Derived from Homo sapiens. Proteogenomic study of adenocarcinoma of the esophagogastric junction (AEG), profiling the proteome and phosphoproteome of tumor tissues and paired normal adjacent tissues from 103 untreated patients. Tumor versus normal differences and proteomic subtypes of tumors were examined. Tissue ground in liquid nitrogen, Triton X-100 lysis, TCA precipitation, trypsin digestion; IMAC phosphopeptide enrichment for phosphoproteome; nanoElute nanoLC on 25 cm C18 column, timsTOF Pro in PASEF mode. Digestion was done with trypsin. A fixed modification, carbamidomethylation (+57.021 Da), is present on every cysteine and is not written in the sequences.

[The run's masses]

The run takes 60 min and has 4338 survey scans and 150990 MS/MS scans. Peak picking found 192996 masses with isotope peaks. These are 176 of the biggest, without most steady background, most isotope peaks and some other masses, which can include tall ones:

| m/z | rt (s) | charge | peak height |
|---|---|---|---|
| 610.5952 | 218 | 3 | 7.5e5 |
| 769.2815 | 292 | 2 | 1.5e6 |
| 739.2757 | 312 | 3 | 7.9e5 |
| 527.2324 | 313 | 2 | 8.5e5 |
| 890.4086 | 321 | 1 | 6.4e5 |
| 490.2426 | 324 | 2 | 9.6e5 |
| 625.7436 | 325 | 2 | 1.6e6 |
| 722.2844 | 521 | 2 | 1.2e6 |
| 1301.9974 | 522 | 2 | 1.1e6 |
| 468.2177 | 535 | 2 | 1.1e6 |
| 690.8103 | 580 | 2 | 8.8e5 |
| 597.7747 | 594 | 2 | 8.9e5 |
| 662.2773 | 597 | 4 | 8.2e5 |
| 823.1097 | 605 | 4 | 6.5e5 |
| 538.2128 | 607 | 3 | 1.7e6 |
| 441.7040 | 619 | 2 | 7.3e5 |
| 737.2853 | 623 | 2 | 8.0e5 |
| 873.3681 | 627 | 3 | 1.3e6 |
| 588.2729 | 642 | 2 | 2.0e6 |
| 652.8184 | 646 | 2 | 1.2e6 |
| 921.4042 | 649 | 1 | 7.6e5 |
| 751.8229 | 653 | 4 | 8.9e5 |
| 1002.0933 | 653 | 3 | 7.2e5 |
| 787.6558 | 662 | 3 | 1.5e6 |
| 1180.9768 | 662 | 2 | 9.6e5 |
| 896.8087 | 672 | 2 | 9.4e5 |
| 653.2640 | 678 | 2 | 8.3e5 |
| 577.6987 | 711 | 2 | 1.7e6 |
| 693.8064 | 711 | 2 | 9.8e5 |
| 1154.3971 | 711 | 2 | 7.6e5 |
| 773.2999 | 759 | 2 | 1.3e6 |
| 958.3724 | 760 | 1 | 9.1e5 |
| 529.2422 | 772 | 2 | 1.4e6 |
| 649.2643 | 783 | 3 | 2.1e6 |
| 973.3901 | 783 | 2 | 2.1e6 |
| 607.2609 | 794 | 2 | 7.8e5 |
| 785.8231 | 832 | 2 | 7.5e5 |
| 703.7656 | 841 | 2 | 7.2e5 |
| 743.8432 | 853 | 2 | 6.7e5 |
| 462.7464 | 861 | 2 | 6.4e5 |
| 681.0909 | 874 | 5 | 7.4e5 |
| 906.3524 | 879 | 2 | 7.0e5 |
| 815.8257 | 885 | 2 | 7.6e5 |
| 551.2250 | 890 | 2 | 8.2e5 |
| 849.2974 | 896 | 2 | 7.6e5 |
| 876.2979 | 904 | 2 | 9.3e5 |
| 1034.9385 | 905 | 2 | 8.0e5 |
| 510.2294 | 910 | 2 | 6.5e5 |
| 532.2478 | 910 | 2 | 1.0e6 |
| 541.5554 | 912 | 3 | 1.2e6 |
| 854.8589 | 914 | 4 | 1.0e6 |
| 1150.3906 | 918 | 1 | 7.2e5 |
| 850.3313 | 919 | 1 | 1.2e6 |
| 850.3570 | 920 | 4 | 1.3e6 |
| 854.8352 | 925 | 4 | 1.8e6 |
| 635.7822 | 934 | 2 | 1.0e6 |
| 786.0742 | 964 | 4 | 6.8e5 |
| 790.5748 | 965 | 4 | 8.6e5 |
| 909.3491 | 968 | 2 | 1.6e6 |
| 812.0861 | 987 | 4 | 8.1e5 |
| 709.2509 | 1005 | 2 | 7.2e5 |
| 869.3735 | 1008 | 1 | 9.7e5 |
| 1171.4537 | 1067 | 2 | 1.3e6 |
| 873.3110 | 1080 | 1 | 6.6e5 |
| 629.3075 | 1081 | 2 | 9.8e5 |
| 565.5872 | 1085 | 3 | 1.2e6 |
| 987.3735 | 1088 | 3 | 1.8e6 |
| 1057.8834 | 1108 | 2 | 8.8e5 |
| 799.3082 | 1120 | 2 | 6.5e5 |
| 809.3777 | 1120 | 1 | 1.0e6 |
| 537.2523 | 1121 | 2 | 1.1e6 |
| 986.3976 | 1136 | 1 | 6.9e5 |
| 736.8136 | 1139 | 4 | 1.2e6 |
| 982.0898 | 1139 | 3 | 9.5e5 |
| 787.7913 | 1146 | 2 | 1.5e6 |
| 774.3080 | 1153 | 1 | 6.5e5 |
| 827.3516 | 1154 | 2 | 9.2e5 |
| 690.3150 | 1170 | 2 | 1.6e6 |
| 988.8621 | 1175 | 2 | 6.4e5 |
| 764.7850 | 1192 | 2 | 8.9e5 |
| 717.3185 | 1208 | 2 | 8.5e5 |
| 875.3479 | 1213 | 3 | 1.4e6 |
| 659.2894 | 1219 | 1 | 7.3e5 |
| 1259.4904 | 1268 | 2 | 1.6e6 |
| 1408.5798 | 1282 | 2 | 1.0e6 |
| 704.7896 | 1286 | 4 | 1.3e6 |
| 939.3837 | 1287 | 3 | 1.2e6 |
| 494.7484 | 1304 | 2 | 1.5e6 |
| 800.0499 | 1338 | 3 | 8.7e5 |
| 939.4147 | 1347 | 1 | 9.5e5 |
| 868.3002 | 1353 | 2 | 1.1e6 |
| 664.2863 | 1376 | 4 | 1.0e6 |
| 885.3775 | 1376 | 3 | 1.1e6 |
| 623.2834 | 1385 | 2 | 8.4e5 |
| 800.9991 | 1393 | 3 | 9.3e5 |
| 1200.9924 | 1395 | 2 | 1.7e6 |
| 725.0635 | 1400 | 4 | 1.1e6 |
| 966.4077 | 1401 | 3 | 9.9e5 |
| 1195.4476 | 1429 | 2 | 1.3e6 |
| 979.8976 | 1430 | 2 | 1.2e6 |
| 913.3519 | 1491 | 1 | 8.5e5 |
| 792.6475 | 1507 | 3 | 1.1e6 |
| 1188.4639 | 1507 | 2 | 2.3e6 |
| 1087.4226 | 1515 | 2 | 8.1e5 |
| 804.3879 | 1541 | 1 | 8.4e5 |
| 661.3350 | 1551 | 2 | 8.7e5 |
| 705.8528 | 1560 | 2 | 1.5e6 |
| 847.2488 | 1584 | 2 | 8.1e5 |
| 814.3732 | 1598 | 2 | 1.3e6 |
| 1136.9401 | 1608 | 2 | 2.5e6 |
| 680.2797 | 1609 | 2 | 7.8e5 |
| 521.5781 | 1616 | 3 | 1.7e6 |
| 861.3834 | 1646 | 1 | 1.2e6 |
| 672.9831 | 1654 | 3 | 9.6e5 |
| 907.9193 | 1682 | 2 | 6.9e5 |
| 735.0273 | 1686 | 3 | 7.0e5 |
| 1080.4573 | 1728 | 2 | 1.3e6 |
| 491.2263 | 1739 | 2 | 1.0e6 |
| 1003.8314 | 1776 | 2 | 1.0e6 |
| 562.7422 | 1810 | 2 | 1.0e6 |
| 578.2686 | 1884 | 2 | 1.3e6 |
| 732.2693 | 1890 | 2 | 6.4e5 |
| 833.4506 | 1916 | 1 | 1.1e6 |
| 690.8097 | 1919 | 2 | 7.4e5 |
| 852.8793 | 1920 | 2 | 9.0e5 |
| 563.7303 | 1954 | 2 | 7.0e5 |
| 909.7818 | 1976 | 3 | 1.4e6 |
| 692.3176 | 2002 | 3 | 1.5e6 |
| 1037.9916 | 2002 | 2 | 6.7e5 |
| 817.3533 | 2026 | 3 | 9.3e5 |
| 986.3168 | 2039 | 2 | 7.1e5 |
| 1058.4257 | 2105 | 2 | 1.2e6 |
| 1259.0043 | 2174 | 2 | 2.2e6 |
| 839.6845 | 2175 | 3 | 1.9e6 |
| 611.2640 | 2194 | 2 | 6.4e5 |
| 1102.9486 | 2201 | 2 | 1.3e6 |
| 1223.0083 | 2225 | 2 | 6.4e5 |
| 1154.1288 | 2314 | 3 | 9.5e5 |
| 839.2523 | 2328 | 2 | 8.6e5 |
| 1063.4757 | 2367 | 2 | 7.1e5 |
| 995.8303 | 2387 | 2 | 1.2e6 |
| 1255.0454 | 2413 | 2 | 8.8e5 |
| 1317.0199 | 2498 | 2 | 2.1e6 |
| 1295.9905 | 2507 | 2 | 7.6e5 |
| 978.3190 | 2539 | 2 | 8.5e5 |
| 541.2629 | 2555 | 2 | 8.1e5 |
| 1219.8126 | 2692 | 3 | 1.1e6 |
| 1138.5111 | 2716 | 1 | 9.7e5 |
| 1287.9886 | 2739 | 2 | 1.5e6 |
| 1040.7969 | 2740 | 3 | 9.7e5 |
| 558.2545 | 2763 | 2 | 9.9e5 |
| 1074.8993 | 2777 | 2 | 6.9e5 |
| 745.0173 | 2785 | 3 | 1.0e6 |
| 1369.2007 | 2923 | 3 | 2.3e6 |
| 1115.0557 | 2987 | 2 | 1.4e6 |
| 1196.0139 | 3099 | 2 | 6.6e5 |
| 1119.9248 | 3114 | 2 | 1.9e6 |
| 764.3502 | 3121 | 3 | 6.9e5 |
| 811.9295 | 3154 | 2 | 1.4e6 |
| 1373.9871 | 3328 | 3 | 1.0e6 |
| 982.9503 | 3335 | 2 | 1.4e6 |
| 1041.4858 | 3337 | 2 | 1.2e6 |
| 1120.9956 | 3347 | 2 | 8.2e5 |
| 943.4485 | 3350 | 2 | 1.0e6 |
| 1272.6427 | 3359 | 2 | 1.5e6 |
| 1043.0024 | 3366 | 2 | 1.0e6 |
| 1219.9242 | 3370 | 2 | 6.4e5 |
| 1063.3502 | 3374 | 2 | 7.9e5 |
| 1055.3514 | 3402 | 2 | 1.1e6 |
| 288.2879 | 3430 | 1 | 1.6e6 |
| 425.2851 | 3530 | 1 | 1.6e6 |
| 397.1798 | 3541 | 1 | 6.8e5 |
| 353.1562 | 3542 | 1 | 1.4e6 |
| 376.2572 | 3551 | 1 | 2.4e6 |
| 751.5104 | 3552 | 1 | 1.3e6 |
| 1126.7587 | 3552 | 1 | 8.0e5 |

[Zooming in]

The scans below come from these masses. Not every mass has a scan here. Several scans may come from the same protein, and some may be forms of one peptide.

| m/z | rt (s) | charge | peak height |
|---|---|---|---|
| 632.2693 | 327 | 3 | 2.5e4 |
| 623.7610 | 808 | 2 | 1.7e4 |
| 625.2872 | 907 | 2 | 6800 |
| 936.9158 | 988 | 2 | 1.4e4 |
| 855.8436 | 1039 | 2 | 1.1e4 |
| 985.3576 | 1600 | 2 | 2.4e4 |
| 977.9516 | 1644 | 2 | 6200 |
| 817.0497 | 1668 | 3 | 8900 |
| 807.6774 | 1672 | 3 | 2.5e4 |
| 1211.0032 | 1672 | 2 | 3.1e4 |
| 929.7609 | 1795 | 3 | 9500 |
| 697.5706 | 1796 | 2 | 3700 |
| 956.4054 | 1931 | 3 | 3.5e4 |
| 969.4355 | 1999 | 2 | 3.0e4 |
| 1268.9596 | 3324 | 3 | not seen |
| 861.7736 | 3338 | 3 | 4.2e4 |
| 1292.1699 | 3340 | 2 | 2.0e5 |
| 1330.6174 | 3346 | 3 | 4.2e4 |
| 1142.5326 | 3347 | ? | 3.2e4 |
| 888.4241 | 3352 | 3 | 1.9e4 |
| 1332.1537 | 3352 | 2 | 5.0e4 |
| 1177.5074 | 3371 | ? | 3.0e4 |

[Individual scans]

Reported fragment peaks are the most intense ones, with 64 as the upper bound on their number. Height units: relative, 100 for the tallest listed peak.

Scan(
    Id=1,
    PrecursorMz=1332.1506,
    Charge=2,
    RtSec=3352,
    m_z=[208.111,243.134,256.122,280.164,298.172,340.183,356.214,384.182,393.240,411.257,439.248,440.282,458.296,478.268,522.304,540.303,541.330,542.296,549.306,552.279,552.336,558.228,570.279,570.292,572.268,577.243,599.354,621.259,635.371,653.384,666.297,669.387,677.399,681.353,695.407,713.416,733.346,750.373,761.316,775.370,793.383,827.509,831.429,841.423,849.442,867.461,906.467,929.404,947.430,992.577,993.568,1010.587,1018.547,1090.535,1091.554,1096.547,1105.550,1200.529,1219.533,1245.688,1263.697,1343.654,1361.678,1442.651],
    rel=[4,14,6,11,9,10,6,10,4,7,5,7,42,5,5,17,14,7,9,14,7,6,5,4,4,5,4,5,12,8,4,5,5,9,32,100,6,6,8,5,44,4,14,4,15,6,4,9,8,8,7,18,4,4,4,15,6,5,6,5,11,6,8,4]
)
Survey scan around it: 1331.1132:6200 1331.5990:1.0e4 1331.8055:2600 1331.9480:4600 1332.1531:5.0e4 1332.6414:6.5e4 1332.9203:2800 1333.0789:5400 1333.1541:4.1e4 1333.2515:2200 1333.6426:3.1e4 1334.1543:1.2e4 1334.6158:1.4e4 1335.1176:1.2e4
What each peak is:
458.296: y4
793.383: y7
906.467: y8
1361.678: y13
243.134: b2
356.214: b3
552.336: b5
653.384: b6
440.282: y4-H2O
541.330: y5-H3PO4
695.407: y7-H3PO4
775.370: y7-H2O
992.577: y10-H3PO4
1263.697: y13-H3PO4
1343.654: y13-H2O
1105.550: y22-H3PO4(2+)
635.371: b6-H2O
1018.547: b10-H2O
340.183: EIP internal
411.257: IPVT internal
Proposed peptides:
  IEIPVTPTGQS(ph)VPSSPSIPGT(ph)PTLK: low, 50%
  IEIPVT(ph)PTGQSVPSSPSIPGT(ph)PTLK: very low, 20%
  IEIPVTPT(ph)GQSVPSSPSIPGT(ph)PTLK: very low, 10%
  something unlisted: very low, 20%
Localization is not certain.

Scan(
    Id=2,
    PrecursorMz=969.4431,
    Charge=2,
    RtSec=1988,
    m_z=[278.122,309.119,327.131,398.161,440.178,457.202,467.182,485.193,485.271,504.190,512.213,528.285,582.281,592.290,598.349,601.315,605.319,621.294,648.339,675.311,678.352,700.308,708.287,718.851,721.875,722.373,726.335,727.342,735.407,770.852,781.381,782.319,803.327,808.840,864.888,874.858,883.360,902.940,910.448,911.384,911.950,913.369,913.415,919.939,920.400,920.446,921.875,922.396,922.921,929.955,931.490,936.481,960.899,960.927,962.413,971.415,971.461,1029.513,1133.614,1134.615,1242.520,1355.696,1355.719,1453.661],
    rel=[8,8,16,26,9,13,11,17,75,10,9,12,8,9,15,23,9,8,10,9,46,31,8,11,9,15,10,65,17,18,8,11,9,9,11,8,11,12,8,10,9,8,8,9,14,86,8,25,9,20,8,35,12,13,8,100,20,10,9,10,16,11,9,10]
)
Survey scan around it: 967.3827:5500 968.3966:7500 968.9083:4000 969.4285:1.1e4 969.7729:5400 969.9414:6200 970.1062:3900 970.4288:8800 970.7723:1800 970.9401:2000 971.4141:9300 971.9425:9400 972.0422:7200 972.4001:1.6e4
What each peak is:
485.271: y5
598.349: y6
735.407: y7
936.481: y9
1453.661: y14
727.342: y14(2+)
770.852: y15(2+)
327.131: b3
398.161: b4
485.193: b5
601.315: y12-H3PO4(2+)
1355.696: y14-H3PO4
678.352: y14-H3PO4(2+)
721.875: y15-H3PO4(2+)
309.119: b3-H2O
467.182: b5-H2O
708.287: b8-H3PO4
1242.520: b13-H3PO4
457.202: a5
920.446: p-H3PO4(2+)
960.927: p-NH3(2+)
648.339: PVNSHL internal
722.373: y15-H3PO4(2+)+i
Proposed peptides:
  (pyro)-QNTASPGS(ph)PVNSHLPGSPK: very high, 98%

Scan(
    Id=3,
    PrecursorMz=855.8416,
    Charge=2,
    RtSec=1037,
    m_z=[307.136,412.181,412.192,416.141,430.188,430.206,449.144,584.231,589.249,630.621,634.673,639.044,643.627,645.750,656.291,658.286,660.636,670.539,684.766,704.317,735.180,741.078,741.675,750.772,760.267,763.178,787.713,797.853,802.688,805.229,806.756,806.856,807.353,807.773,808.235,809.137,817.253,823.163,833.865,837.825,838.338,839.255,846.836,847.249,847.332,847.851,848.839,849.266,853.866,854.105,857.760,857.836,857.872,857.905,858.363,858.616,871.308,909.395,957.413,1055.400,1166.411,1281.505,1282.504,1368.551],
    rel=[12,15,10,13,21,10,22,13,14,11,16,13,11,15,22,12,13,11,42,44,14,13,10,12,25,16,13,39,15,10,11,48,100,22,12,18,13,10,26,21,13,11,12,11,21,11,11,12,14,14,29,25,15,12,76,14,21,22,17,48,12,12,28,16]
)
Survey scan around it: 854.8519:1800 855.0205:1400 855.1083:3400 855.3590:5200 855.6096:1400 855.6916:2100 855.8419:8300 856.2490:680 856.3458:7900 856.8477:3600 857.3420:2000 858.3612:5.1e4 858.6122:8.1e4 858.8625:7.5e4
What each peak is:
704.317: y6
871.308: y7
1055.400: y9
1281.505: y11
1368.551: y12
684.766: y12(2+)
430.188: b5
656.291: b7
589.249: y5-H2O
957.413: y9-H3PO4
412.181: b5-H2O
909.395: b10-H3PO4
806.856: p-H3PO4(2+)
846.836: p-H2O(2+)
847.332: p-NH3(2+)
449.144: PSS(ph)P internal
Proposed peptides:
  SPASSPEPSS(ph)PESESR: high, 85%
  SPASSPEPS(ph)SPESESR: very low, 5%
Localization is not certain.

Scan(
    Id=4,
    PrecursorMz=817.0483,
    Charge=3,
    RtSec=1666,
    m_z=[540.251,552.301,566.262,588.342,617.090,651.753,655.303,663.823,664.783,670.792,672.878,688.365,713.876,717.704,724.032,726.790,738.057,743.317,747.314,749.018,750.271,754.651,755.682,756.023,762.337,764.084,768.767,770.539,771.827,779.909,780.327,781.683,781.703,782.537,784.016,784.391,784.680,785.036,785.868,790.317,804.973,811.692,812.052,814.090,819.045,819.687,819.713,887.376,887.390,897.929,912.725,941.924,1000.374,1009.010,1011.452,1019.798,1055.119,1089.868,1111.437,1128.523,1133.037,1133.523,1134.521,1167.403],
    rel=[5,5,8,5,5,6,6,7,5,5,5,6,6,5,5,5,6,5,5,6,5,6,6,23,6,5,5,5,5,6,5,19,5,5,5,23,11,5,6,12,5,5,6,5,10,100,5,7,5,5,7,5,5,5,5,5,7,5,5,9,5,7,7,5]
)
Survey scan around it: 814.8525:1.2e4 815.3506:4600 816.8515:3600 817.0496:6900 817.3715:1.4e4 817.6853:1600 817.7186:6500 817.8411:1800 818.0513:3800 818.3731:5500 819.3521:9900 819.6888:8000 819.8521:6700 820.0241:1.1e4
What each peak is:
552.301: y10(2+)
672.878: y12(2+)
897.929: y16(2+)
1133.037: y21(2+)
655.303: b7
784.391: p-H3PO4(3+)
Proposed peptides:
  PSPASSQEGS(ph)PQLQHHSSGILPK: very low, 10%
  CSCQLRSSPVQQGPGMSREQR at M+1: very low, 10%
  PSPASSQEGSPQLQHHS(ph)SGILPK: very low, 5%
  something unlisted: moderate, 75%

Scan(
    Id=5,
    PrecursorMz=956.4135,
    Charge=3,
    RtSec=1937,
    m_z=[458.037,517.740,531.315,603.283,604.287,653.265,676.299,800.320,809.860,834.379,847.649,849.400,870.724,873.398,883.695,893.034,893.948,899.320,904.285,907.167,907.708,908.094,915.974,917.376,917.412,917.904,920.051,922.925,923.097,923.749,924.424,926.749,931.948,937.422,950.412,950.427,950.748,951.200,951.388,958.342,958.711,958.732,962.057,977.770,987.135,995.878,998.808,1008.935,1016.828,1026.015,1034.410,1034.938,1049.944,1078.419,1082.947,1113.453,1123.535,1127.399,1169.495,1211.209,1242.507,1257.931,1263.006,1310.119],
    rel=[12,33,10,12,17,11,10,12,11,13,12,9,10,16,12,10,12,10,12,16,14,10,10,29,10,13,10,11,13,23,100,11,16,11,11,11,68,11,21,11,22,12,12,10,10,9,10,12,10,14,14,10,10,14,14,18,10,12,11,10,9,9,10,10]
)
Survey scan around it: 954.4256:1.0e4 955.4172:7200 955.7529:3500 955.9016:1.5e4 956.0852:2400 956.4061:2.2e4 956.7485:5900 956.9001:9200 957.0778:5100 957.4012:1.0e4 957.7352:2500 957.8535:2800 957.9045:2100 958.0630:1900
What each peak is:
937.422: y7
517.740: y8(2+)
917.412: y16(2+)
1169.495: y20(2+)
1034.410: b9
917.376: b17(2+)
849.400: b8-H3PO4
1113.453: b10-H2O
923.749: p-H3PO4(3+)
950.412: p-H2O(3+)
Proposed peptides:
  EEASLLS(ph)HSPGTSNQSQPCS(ph)PKPIR: very low, 30%
  EEASLLSHS(ph)PGTSNQSQPCS(ph)PKPIR: very low, 25%
  something unlisted: low, 45%
Localization is not certain.

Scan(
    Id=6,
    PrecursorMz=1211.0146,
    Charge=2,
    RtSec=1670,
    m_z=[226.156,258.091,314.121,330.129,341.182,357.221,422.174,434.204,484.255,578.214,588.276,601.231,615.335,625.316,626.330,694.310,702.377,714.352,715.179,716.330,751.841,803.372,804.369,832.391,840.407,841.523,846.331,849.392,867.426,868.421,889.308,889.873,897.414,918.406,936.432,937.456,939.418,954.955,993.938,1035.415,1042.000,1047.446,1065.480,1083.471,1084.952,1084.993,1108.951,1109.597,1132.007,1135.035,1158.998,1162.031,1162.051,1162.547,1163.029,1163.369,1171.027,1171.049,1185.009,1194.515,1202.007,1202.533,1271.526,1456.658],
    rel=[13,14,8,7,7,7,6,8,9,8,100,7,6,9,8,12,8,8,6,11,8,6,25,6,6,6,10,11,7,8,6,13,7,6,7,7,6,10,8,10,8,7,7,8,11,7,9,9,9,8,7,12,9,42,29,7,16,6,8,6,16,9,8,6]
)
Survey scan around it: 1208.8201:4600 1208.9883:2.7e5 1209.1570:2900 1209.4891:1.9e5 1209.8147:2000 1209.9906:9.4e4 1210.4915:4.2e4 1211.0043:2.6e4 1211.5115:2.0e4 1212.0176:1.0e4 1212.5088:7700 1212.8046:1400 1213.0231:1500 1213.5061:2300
What each peak is:
588.276: y5
716.330: y6
803.372: y7
694.310: y13(2+)
846.331: y15(2+)
889.873: y16(2+)
330.129: b3
867.426: b8
226.156: y2-H2O
1456.658: y14-H3PO4
897.414: y17-H3PO4(2+)
993.938: y18-H2O(2+)
625.316: b6-H2O
936.432: b9-H3PO4
1271.526: b12-H2O
804.369: b16-H3PO4(2+)
1162.031: p-H3PO4(2+)
1202.007: p-H2O(2+)
1202.533: p-NH3(2+)
Proposed peptides:
  EEASLLSHS(ph)PGTSNQSQPCSPK: high, 90%

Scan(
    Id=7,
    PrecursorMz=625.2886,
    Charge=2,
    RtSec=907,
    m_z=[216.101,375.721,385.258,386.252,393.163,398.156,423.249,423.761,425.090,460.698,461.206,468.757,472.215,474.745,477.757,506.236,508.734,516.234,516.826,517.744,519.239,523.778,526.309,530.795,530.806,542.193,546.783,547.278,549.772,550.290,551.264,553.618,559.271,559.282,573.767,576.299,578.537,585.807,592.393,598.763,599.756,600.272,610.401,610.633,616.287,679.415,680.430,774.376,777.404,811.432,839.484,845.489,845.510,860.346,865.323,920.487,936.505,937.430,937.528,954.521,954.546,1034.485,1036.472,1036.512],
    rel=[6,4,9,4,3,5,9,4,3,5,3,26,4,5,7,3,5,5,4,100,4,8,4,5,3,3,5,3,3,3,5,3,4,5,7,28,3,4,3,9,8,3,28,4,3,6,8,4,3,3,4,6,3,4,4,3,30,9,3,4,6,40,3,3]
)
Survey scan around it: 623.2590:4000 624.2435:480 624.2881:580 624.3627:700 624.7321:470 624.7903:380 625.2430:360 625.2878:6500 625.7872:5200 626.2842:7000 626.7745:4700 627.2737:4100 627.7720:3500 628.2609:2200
What each peak is:
385.258: y3
610.401: y5
777.404: y6
937.430: y7
1034.485: y8
517.744: y8(2+)
216.101: b2
865.323: b7
679.415: y6-H3PO4
460.698: y7-NH3(2+)
936.505: y8-H3PO4
468.757: y8-H3PO4(2+)
508.734: y8-H2O(2+)
542.193: b5-H3PO4
576.299: p-H3PO4(2+)
616.287: p-H2O(2+)
425.090: PCS(ph) internal
Proposed peptides:
  SQPCS(ph)PKPIR: very high, 99%

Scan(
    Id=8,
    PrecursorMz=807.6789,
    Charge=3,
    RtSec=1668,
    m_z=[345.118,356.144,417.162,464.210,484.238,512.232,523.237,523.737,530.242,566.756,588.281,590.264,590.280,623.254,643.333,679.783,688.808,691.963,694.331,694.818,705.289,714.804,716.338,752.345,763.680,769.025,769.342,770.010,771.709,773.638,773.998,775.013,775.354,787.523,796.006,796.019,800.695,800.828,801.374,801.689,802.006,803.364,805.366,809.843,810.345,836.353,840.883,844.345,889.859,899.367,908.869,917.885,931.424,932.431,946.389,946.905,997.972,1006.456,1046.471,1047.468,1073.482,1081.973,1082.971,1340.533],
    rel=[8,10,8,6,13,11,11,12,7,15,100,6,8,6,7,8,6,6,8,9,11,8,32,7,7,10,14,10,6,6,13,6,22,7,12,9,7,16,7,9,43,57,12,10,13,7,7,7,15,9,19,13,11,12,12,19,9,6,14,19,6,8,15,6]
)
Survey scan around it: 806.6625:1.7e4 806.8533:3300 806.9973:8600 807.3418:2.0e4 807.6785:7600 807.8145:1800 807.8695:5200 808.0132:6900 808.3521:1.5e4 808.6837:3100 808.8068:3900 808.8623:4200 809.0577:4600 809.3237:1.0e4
The same neutral mass as scan 6, at another charge and at about the same time. Shared peaks include that scan's y5, y6, y7 and y16(2+).
What each peak is:
588.281: y5
716.338: y6
803.364: y7
931.424: y8
523.237: y9(2+)
566.756: y10(2+)
694.331: y13(2+)
889.859: y16(2+)
946.389: y17(2+)
1046.471: y19(2+)
1081.973: y20(2+)
417.162: b4
530.242: b5
643.333: b6
809.843: b15(2+)
840.883: y16-H3PO4(2+)
1073.482: y20-NH3(2+)
512.232: b5-H2O
679.783: b13-H2O(2+)
800.828: b15-H2O(2+)
844.345: b16-H2O(2+)
908.869: b17-NH3(2+)
775.013: p-H3PO4(3+)
801.689: p-H2O(3+)
802.006: p-NH3(3+)
523.737: y9(2+)+i
810.345: b15(2+)+i
932.431: y8+i
Proposed peptides:
  EEASLLSHS(ph)PGTSNQSQPCSPK: moderate, 70%
  EEASLLS(ph)HSPGTSNQSQPCSPK: very low, 10%
  EEASLLSHSPGTS(ph)NQSQPCSPK: very low, 10%
  EEASLLSHSPGT(ph)SNQSQPCSPK: very low, 5%
Localization is not certain.

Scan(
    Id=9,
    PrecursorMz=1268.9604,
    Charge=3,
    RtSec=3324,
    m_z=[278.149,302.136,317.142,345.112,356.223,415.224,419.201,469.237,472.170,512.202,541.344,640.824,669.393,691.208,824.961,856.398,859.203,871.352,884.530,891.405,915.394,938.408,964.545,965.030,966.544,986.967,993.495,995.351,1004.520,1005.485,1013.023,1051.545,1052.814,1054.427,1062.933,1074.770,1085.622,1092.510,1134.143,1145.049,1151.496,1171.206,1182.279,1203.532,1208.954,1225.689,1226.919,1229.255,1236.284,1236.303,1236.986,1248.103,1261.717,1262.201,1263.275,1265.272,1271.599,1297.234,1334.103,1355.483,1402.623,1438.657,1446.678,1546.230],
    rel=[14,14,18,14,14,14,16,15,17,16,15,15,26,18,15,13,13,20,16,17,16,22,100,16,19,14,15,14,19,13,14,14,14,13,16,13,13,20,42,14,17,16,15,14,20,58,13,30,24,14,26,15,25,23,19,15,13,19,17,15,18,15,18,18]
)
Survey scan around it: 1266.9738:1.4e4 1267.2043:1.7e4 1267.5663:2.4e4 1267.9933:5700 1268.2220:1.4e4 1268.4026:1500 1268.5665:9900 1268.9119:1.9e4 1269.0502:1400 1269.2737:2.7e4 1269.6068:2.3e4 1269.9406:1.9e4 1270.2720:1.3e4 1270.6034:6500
What each peak is:
669.393: y6
964.545: y18(2+)
1225.689: y23(2+)
356.223: b3
1355.483: b12
1261.717: y12-H2O
871.352: b8-H3PO4
1236.303: p-H3PO4(3+)
1263.275: p-NH3(3+)
Proposed peptides:
  LLEDS(ph)DSEDEAAPSPLQPALRPNPTAILDEAPKPK: very low, 30%
  LLEDSDS(ph)EDEAAPSPLQPALRPNPTAILDEAPKPK: very low, 30%
  something unlisted: low, 40%
Localization is not certain.

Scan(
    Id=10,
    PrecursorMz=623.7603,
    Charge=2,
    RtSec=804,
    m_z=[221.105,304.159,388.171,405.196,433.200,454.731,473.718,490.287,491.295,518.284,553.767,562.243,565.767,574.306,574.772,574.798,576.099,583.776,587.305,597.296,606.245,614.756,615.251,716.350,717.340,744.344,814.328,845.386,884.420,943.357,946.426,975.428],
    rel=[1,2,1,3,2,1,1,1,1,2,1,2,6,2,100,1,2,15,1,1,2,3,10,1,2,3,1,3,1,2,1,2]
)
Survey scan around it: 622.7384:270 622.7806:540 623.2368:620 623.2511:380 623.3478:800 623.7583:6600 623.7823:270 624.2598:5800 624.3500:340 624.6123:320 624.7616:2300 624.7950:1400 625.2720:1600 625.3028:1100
What each peak is:
304.159: y2
433.200: y3
562.243: y4
405.196: b3
518.284: b4
814.328: b6
943.357: b7
744.344: y6-H3PO4
388.171: b3-NH3
587.305: b5-H3PO4
716.350: b6-H3PO4
845.386: b7-H3PO4
221.105: a2
490.287: a4
574.772: p-H3PO4(2+)
614.756: p-H2O(2+)
615.251: p-NH3(2+)
Proposed peptides:
  (pyro)-QHRLS(ph)EEER: very high, 99%

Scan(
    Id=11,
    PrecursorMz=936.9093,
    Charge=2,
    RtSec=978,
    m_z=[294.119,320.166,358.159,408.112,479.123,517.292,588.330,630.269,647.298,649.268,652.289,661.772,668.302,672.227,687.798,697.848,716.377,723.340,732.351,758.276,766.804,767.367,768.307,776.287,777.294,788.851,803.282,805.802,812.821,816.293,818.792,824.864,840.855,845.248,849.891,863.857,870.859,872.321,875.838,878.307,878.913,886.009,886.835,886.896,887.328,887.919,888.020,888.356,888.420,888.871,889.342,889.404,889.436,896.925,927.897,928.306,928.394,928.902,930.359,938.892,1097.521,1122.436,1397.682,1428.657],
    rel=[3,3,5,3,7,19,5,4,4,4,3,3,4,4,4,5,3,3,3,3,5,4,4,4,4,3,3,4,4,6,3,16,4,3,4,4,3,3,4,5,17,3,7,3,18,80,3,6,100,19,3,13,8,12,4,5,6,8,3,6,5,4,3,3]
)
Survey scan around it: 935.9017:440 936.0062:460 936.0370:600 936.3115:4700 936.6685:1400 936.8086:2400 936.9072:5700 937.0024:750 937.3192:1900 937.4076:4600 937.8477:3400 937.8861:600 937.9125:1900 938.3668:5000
What each peak is:
517.292: y5
588.330: y6
1097.521: y10
697.848: y13(2+)
824.864: y15(2+)
479.123: b4
776.287: b7
863.857: b16(2+)
732.351: y14-H3PO4(2+)
294.119: b3-H2O
758.276: b7-H2O
887.919: p-H3PO4(2+)
927.897: p-H2O(2+)
928.394: p-NH3(2+)
888.420: p-H3PO4(2+)+i
928.902: p-NH3(2+)+i
Proposed peptides:
  SHSS(ph)PSLHQDEAPTTAK: moderate, 80%
  SHS(ph)SPSLHQDEAPTTAK: very low, 5%
  something unlisted: very low, 15%
Localization is not certain.

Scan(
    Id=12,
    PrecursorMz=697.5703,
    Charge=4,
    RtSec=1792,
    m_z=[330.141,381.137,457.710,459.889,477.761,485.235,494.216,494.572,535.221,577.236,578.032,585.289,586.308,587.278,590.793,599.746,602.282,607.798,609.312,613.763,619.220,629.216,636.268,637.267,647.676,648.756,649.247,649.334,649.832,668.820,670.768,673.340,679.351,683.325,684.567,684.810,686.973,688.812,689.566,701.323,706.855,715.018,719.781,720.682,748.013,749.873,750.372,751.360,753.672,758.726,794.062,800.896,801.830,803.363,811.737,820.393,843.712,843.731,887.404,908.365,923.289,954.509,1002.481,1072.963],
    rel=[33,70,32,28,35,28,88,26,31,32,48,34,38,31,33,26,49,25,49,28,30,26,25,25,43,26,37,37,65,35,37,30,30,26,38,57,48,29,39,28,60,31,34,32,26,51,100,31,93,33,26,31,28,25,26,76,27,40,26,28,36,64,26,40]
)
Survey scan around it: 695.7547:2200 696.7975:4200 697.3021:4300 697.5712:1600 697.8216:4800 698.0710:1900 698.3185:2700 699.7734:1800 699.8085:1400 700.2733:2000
What each peak is:
954.509: y8
477.761: y8(2+)
649.334: y11(2+)
749.873: y13(2+)
585.289: y16(3+)
843.731: y23(3+)
820.393: y15-NH3(2+)
636.268: b12-H2O(2+)
Proposed peptides:
  EEASLLSHS(ph)PGTSNQSQPCSPKPIR: low, 45%
  EEAS(ph)LLSHSPGTSNQSQPCSPKPIR: very low, 30%
  EEASLLS(ph)HSPGTSNQSQPCSPKPIR: very low, 15%
Localization is not certain.

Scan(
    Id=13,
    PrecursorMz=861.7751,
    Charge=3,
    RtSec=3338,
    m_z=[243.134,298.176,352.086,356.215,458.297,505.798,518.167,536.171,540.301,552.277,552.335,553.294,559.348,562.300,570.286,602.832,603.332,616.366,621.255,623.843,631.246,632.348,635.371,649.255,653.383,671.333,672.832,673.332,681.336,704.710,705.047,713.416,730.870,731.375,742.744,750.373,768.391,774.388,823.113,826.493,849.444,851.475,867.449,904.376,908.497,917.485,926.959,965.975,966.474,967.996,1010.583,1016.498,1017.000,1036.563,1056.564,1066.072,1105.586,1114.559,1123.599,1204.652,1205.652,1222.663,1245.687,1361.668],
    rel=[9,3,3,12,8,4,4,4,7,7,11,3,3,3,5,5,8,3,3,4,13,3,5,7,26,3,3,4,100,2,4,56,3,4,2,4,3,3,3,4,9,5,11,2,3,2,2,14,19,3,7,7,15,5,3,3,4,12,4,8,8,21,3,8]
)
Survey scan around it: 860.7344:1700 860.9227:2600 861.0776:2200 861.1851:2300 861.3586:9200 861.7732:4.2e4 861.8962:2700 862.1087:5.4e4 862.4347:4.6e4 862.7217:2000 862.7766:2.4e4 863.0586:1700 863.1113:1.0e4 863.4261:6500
What each peak is:
458.297: y4
559.348: y5
616.366: y6
713.416: y7
826.493: y8
1010.583: y10
505.798: y10(2+)
1361.668: y13
681.336: y13(2+)
730.870: y14(2+)
774.388: y15(2+)
965.975: y19(2+)
1016.498: y20(2+)
1114.559: y22(2+)
243.134: b2
356.215: b3
552.335: b5
653.383: b6
851.475: b8
908.497: b9
1036.563: b10
1123.599: b11
1222.663: b12
540.301: y11-H3PO4(2+)
632.348: y13-H3PO4(2+)
672.832: y13-NH3(2+)
635.371: b6-H2O
1105.586: b11-H2O
1204.652: b12-H2O
1205.652: b12-NH3
298.176: PVT internal
536.171: PSS(ph)PS internal
553.294: PVTPTG internal
570.286: PTGQSV internal
649.255: PSS(ph)PSI internal
673.332: y13-NH3(2+)+i
731.375: y14(2+)+i
966.474: y19(2+)+i
1017.000: y20(2+)+i
Proposed peptides:
  IEIPVTPTGQSVPSS(ph)PSIPGTPTLK: high, 90%
  IEIPVTPTGQSVPS(ph)SPSIPGTPTLK: very low, 10%
Localization is not certain.

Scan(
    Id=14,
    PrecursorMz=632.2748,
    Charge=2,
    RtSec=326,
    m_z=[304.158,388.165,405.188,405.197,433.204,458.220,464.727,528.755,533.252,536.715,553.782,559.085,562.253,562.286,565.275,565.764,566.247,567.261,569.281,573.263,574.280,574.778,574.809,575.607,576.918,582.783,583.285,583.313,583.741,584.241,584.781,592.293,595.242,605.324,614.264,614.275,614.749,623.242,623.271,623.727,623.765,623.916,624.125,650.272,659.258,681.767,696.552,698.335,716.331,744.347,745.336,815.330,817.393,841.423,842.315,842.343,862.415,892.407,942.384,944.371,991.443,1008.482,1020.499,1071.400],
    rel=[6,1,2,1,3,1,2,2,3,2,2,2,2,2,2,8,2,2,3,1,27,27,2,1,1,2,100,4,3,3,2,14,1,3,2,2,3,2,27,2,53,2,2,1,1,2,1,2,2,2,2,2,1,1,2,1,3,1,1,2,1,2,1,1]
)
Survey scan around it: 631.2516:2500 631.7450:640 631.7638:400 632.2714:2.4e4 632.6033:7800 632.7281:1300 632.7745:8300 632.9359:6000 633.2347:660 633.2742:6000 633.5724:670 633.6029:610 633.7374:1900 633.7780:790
Compared with scan 10, this peptide measures about 17.03 Da heavier. The peaks in common include scan 10's y2, y3 and y4.
What each peak is:
304.158: y2
433.204: y3
562.253: y4
842.343: y6
744.347: y6-H3PO4
405.197: b3-NH3
862.415: b7-H3PO4
942.384: b7-H2O
991.443: b8-H3PO4
536.715: b8-NH3(2+)
583.285: p-H3PO4(2+)
623.271: p-H2O(2+)
623.765: p-NH3(2+)
Proposed peptides:
  QHRLS(ph)EEER: very high, 99%

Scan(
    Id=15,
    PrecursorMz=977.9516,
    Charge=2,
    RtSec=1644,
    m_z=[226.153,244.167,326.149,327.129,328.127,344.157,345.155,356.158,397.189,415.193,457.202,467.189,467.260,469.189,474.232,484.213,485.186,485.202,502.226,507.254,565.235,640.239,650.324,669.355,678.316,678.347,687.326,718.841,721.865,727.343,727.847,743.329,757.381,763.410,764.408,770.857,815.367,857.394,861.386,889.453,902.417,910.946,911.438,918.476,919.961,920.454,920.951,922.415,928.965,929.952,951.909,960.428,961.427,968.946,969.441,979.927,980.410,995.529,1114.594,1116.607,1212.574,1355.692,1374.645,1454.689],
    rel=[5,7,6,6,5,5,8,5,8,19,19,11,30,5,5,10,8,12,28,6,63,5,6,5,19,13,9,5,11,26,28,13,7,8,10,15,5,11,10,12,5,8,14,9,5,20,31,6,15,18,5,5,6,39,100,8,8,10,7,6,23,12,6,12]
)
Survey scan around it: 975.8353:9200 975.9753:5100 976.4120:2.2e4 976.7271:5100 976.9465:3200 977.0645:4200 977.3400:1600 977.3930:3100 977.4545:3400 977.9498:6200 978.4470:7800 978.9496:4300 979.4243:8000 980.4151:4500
Against scan 2, the neutral mass is about 17.02 Da heavier. Recurring here: that scan's y14(2+) and y15(2+). Shifted by that mass: that scan's b3 to 344.157.
What each peak is:
244.167: y2
565.235: y5
678.316: y6
815.367: y7
902.417: y8
1212.574: y11
727.343: y14(2+)
770.857: y15(2+)
344.157: b3
415.193: b4
502.226: b5
743.329: b8
226.153: y2-H2O
467.260: y5-H3PO4
918.476: y9-H3PO4
1114.594: y11-H3PO4
1355.692: y14-H3PO4
678.347: y14-H3PO4(2+)
718.841: y14-NH3(2+)
721.865: y15-H3PO4(2+)
757.381: y16-H3PO4(2+)
326.149: b3-H2O
327.129: b3-NH3
397.189: b4-H2O
484.213: b5-H2O
485.202: b5-NH3
922.415: b10-NH3
687.326: b14-NH3(2+)
474.232: a5
928.965: p-H3PO4(2+)
968.946: p-H2O(2+)
969.441: p-NH3(2+)
727.847: y14(2+)+i
Proposed peptides:
  QNTASPGSPVNSHLPGS(ph)PK: very high, 99%

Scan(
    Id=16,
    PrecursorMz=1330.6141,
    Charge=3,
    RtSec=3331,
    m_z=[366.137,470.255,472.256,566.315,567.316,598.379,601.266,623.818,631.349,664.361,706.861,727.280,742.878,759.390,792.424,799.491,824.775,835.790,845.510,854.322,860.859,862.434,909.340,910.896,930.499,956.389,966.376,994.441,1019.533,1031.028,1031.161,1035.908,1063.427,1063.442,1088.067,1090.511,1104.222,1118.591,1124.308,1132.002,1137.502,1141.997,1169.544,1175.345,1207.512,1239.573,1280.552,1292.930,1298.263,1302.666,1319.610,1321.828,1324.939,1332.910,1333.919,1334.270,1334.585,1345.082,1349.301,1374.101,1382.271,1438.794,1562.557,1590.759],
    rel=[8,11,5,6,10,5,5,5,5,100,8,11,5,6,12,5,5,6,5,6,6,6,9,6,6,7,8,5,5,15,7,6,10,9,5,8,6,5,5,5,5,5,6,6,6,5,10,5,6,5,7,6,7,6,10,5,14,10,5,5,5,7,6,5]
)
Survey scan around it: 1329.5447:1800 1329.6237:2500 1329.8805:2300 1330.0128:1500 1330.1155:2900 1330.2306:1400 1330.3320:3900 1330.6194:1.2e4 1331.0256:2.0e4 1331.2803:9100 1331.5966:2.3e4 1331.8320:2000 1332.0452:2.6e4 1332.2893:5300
What each peak is:
470.255: y4
567.316: y5
664.361: y6
792.424: y7
1019.533: y9
1302.666: y12
1031.028: y19(2+)
727.280: b6
1063.442: b19(2+)
1280.552: b23(2+)
706.861: y13-H2O(2+)
956.389: b17-H2O(2+)
1324.939: p-NH3(3+)
Proposed peptides:
  TECQAHPGPSS(ph)PCAQQLPVSSLFQGPENLQPPPPEK: moderate, 70%
  TECQAHPGPS(ph)SPCAQQLPVSSLFQGPENLQPPPPEK: very low, 20%
  something unlisted: very low, 10%
Localization is not certain.

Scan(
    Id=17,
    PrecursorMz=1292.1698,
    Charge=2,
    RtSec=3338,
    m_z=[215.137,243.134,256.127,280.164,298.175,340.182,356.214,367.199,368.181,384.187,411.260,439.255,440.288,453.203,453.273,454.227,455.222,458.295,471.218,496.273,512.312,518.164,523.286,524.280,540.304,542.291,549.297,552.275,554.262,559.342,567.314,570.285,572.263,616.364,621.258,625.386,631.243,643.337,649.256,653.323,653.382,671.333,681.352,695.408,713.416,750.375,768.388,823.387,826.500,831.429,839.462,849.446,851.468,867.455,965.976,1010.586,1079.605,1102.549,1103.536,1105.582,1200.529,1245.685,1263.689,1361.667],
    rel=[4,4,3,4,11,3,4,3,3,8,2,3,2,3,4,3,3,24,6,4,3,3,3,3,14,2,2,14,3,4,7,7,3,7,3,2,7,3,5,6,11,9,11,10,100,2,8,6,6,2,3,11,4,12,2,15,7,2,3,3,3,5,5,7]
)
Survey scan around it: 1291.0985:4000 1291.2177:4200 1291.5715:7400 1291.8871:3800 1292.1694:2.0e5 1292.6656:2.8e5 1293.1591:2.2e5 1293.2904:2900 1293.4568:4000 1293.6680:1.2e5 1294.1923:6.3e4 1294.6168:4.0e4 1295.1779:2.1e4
Same neutral mass as scan 13, at another charge and at about the same time. Recurring here: that scan's y4, y5, y6, y7, y8, y10, y13 and y19(2+).
What each peak is:
458.295: y4
559.342: y5
616.364: y6
713.416: y7
826.500: y8
1010.586: y10
1361.667: y13
965.976: y19(2+)
243.134: b2
356.214: b3
453.273: b4
653.382: b6
440.288: y4-H2O
695.408: y7-H2O
1079.605: y11-H3PO4
1263.689: y13-H3PO4
1105.582: b11-H2O
215.137: a2
625.386: a6
256.127: PTG internal
280.164: PVT-H2O internal
298.175: PVT internal
384.187: PTGQ internal
411.260: IPVT internal
439.255: EIPV internal
454.227: PGTPT internal
471.218: PTGQS internal
496.273: PVTPT internal
567.314: PGTPTL internal
570.285: PTGQSV internal
649.256: PSS(ph)PSI internal
Proposed peptides:
  IEIPVTPTGQSVPSS(ph)PSIPGTPTLK: high, 95%

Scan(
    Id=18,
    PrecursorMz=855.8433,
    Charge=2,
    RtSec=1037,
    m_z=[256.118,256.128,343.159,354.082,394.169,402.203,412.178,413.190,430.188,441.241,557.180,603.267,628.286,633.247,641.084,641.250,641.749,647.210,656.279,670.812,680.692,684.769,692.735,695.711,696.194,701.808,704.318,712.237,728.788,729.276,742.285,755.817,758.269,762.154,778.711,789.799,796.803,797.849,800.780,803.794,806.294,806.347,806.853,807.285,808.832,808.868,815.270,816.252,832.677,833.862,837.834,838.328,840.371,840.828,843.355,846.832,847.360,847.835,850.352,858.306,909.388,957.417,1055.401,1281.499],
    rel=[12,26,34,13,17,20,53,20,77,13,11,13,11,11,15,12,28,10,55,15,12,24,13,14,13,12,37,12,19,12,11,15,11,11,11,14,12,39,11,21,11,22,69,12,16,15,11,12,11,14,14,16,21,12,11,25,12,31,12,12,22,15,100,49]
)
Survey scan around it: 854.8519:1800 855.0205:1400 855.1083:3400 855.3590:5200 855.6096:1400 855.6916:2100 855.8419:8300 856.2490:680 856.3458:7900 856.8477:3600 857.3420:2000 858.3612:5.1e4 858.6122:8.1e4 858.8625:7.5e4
The same precursor as scan 3 and at about the same time. Recurring here: scan 3's b5, b7, y6, y9, y11 and y12(2+).
What each peak is:
704.318: y6
1055.401: y9
1281.499: y11
641.250: y11(2+)
684.769: y12(2+)
256.128: b3
343.159: b4
430.188: b5
656.279: b7
840.371: b9
957.417: y9-H3PO4
412.178: b5-H2O
909.388: b10-H3PO4
628.286: a7
806.853: p-H3PO4(2+)
846.832: p-H2O(2+)
Proposed peptides:
  SPASSPEPSS(ph)PESESR: high, 85%
  SPASSPEPS(ph)SPESESR: very low, 5%
Localization is not certain.

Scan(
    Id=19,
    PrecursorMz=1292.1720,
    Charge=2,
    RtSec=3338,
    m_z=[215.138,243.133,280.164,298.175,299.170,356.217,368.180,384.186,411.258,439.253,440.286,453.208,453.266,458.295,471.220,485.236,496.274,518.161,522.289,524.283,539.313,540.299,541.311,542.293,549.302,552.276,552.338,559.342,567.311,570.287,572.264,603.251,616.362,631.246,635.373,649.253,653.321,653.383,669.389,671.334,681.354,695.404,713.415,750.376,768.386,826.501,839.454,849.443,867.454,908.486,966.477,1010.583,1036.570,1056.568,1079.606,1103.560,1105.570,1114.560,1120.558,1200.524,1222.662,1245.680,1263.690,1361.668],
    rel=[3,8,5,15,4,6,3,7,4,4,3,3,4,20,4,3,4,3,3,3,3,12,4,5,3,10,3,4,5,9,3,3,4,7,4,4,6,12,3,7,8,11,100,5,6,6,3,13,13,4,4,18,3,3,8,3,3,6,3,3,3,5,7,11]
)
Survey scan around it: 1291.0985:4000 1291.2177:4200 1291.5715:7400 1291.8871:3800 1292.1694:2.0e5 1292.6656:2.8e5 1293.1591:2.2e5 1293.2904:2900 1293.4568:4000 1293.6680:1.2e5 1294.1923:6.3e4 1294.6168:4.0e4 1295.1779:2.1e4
The same precursor as scan 17 and at about the same time. Recurring here: that scan's b6, y4, y5, y6, y7, y8, y10 and y13.
What each peak is:
458.295: y4
559.342: y5
616.362: y6
713.415: y7
826.501: y8
1010.583: y10
1361.668: y13
1114.560: y22(2+)
243.133: b2
356.217: b3
453.266: b4
552.338: b5
653.383: b6
1036.570: b10
1222.662: b12
440.286: y4-H2O
695.404: y7-H2O
1079.606: y11-H3PO4
1263.690: y13-H3PO4
635.373: b6-H2O
215.138: a2
280.164: PVT-H2O internal
298.175: PVT internal
384.186: PTGQ internal
411.258: IPVT internal
439.253: EIPV internal
471.220: PTGQS internal
496.274: PVTPT internal
567.311: PGTPTL internal
570.287: PTGQSV internal
649.253: PSS(ph)PSI internal
Proposed peptides:
  IEIPVTPTGQSVPSS(ph)PSIPGTPTLK: high, 95%

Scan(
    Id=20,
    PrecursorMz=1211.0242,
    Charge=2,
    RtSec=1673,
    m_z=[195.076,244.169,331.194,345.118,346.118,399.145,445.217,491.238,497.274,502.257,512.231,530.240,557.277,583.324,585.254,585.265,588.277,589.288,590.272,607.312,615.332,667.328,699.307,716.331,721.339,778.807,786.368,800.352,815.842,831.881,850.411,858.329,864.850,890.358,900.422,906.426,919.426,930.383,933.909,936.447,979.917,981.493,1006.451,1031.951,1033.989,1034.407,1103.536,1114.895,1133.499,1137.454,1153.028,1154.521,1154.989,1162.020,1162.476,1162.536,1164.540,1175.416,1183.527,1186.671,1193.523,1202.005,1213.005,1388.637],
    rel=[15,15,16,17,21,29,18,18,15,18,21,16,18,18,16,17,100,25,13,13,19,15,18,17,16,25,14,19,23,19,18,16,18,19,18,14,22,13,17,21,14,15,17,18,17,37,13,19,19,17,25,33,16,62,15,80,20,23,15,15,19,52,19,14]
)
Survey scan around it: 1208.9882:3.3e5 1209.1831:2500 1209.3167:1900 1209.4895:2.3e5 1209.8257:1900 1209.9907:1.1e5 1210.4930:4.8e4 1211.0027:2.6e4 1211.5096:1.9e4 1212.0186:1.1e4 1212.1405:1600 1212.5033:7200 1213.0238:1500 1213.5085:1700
What each peak is:
331.194: y3
588.277: y5
716.331: y6
530.240: b5
1034.407: b9
699.307: y6-NH3
399.145: b4-H2O
512.231: b5-H2O
1162.020: p-H3PO4(2+)
1202.005: p-H2O(2+)
345.118: PCS internal
585.254: PGTSNQ internal
Proposed peptides:
  EEASLLSHS(ph)PGTSNQSQPCSPK: moderate, 70%
  EEASLLS(ph)HSPGTSNQSQPCSPK: very low, 20%
  something unlisted: very low, 10%
Localization is not certain.

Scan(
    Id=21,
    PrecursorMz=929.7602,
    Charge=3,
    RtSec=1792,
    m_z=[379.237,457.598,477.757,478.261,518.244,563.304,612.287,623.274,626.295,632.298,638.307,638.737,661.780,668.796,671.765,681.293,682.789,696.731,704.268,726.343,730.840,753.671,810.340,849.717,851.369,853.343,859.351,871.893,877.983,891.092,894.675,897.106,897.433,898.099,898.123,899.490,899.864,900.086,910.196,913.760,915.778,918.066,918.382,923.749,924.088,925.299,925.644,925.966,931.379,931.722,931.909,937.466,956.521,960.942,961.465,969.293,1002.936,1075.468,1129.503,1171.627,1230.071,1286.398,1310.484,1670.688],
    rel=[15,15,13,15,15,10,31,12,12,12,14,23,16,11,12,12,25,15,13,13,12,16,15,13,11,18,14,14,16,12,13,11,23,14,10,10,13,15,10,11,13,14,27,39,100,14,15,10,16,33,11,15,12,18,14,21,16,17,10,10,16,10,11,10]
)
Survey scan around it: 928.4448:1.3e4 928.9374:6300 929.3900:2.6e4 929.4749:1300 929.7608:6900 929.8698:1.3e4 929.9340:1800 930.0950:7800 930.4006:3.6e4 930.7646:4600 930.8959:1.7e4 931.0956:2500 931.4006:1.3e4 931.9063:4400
What each peak is:
477.757: y8(2+)
960.942: y17(2+)
1129.503: y20(2+)
853.343: b16(2+)
897.106: p-H3PO4(3+)
923.749: p-H2O(3+)
924.088: p-NH3(3+)
478.261: y8(2+)+i
897.433: p-H3PO4(3+)+i
Proposed peptides:
  EEASLLSHS(ph)PGTSNQSQPCSPKPIR: very low, 25%
  EEASLLSHSPGTSNQSQPCS(ph)PKPIR: very low, 15%
  EEASLLSHSPGTSNQS(ph)QPCSPKPIR: very low, 10%
  something unlisted: low, 50%
Localization is not certain.

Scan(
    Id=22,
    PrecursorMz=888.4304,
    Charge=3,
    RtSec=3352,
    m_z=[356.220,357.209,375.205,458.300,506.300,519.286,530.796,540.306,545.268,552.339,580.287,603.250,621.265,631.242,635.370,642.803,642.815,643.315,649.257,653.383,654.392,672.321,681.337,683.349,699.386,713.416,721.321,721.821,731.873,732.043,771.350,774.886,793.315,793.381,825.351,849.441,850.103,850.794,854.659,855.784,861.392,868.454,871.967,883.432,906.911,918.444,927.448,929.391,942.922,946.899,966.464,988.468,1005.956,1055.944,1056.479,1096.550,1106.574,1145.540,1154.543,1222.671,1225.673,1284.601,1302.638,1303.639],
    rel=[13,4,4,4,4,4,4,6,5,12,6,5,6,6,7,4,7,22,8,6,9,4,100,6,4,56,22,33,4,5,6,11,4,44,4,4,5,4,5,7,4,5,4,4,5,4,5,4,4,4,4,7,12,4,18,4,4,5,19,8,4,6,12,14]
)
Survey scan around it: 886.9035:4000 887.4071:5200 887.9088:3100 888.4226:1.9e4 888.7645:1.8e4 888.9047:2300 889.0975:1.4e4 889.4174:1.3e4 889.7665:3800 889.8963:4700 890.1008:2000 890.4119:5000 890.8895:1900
What each peak is:
458.300: y4
713.416: y7
357.209: y7(2+)
721.321: y13(2+)
906.911: y17(2+)
1005.956: y19(2+)
1056.479: y20(2+)
1154.543: y22(2+)
356.220: b3
552.339: b5
653.383: b6
1222.671: b12
540.306: y11-H3PO4(2+)
580.287: y11-H2O(2+)
672.321: y13-H3PO4(2+)
1145.540: y22-H2O(2+)
635.370: b6-H2O
1106.574: b11-NH3
855.784: p-H3PO4(3+)
721.821: y13(2+)+i
Proposed peptides:
  IEIPVTPTGQSVPS(ph)S(ph)PSIPGTPTLK: low, 40%
  IEIPVTPTGQSVPSS(ph)PS(ph)IPGTPTLK: very low, 25%
  IEIPVTPTGQSVPS(ph)SPS(ph)IPGTPTLK: very low, 10%
  something unlisted: very low, 25%
Localization is not certain.

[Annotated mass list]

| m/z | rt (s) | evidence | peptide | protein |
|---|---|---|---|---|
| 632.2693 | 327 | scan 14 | QHRLS(ph)EEER | YJU2 |
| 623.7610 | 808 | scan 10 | (pyro)-QHRLS(ph)EEER | YJU2 |
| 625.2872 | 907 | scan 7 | SQPCS(ph)PKPIR | PCIF1 |
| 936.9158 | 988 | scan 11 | SHSS(ph)PSLHQDEAPTTAK (site uncertain) | PSD4 |
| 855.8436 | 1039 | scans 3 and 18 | SPASSPEPSS(ph)PESESR (site uncertain) | PSD4 |
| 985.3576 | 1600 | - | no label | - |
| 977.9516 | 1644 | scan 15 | QNTASPGSPVNSHLPGS(ph)PK | PSD4 |
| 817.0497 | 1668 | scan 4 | PSPASSQEGS(ph)PQLQHHSSGILPK (only a guess) | PSD4, if the peptide is right |
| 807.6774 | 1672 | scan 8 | EEASLLSHS(ph)PGTSNQSQPCSPK (site uncertain) | PCIF1 |
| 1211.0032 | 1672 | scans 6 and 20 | EEASLLSHS(ph)PGTSNQSQPCSPK | PCIF1 |
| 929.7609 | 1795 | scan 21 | EEASLLSHS(ph)PGTSNQSQPCSPKPIR (only a guess) | PCIF1, if the peptide is right |
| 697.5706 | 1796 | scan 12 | EEASLLSHS(ph)PGTSNQSQPCSPKPIR (site uncertain) | PCIF1 |
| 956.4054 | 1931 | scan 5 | EEASLLS(ph)HSPGTSNQSQPCS(ph)PKPIR (only a guess) | PCIF1, if the peptide is right |
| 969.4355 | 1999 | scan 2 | (pyro)-QNTASPGS(ph)PVNSHLPGSPK | PSD4 |
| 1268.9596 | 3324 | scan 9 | LLEDS(ph)DSEDEAAPSPLQPALRPNPTAILDEAPKPK (only a guess) | YJU2, if the peptide is right |
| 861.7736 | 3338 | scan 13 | IEIPVTPTGQSVPSS(ph)PSIPGTPTLK (site uncertain) | PCIF1 |
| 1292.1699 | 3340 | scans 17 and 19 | IEIPVTPTGQSVPSS(ph)PSIPGTPTLK | PCIF1 |
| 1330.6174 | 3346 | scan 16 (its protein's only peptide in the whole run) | TECQAHPGPSS(ph)PCAQQLPVSSLFQGPENLQPPPPEK (site uncertain) | MAPKBP1 (rests on one peptide) |
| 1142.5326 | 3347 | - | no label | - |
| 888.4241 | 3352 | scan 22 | IEIPVTPTGQSVPS(ph)S(ph)PSIPGTPTLK (only a guess) | PCIF1, if the peptide is right |
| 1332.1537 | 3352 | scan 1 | IEIPVTPTGQS(ph)VPSSPSIPGT(ph)PTLK (site uncertain) | PCIF1 |
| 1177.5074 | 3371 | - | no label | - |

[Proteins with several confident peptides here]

- Scans 1, 6, 7, 8, 12, 13, 17, 19 and 20: 4 peptides of mRNA (2'-O-methyladenosine-N(6)-)-methyltransferase (PCIF1, Q9H4Z3). These scans cover residues 11-35 and 130-154 of its 704 residues. Scans 5, 21 and 22 may belong here too.
- Scans 2, 3, 11, 15 and 18: 3 peptides of PH and SEC7 domain-containing protein 4 (PSD4, Q8NDX1). These scans cover residues 127-145, 439-454 and 1017-1033 of its 1056 residues. Scan 4 may belong here too.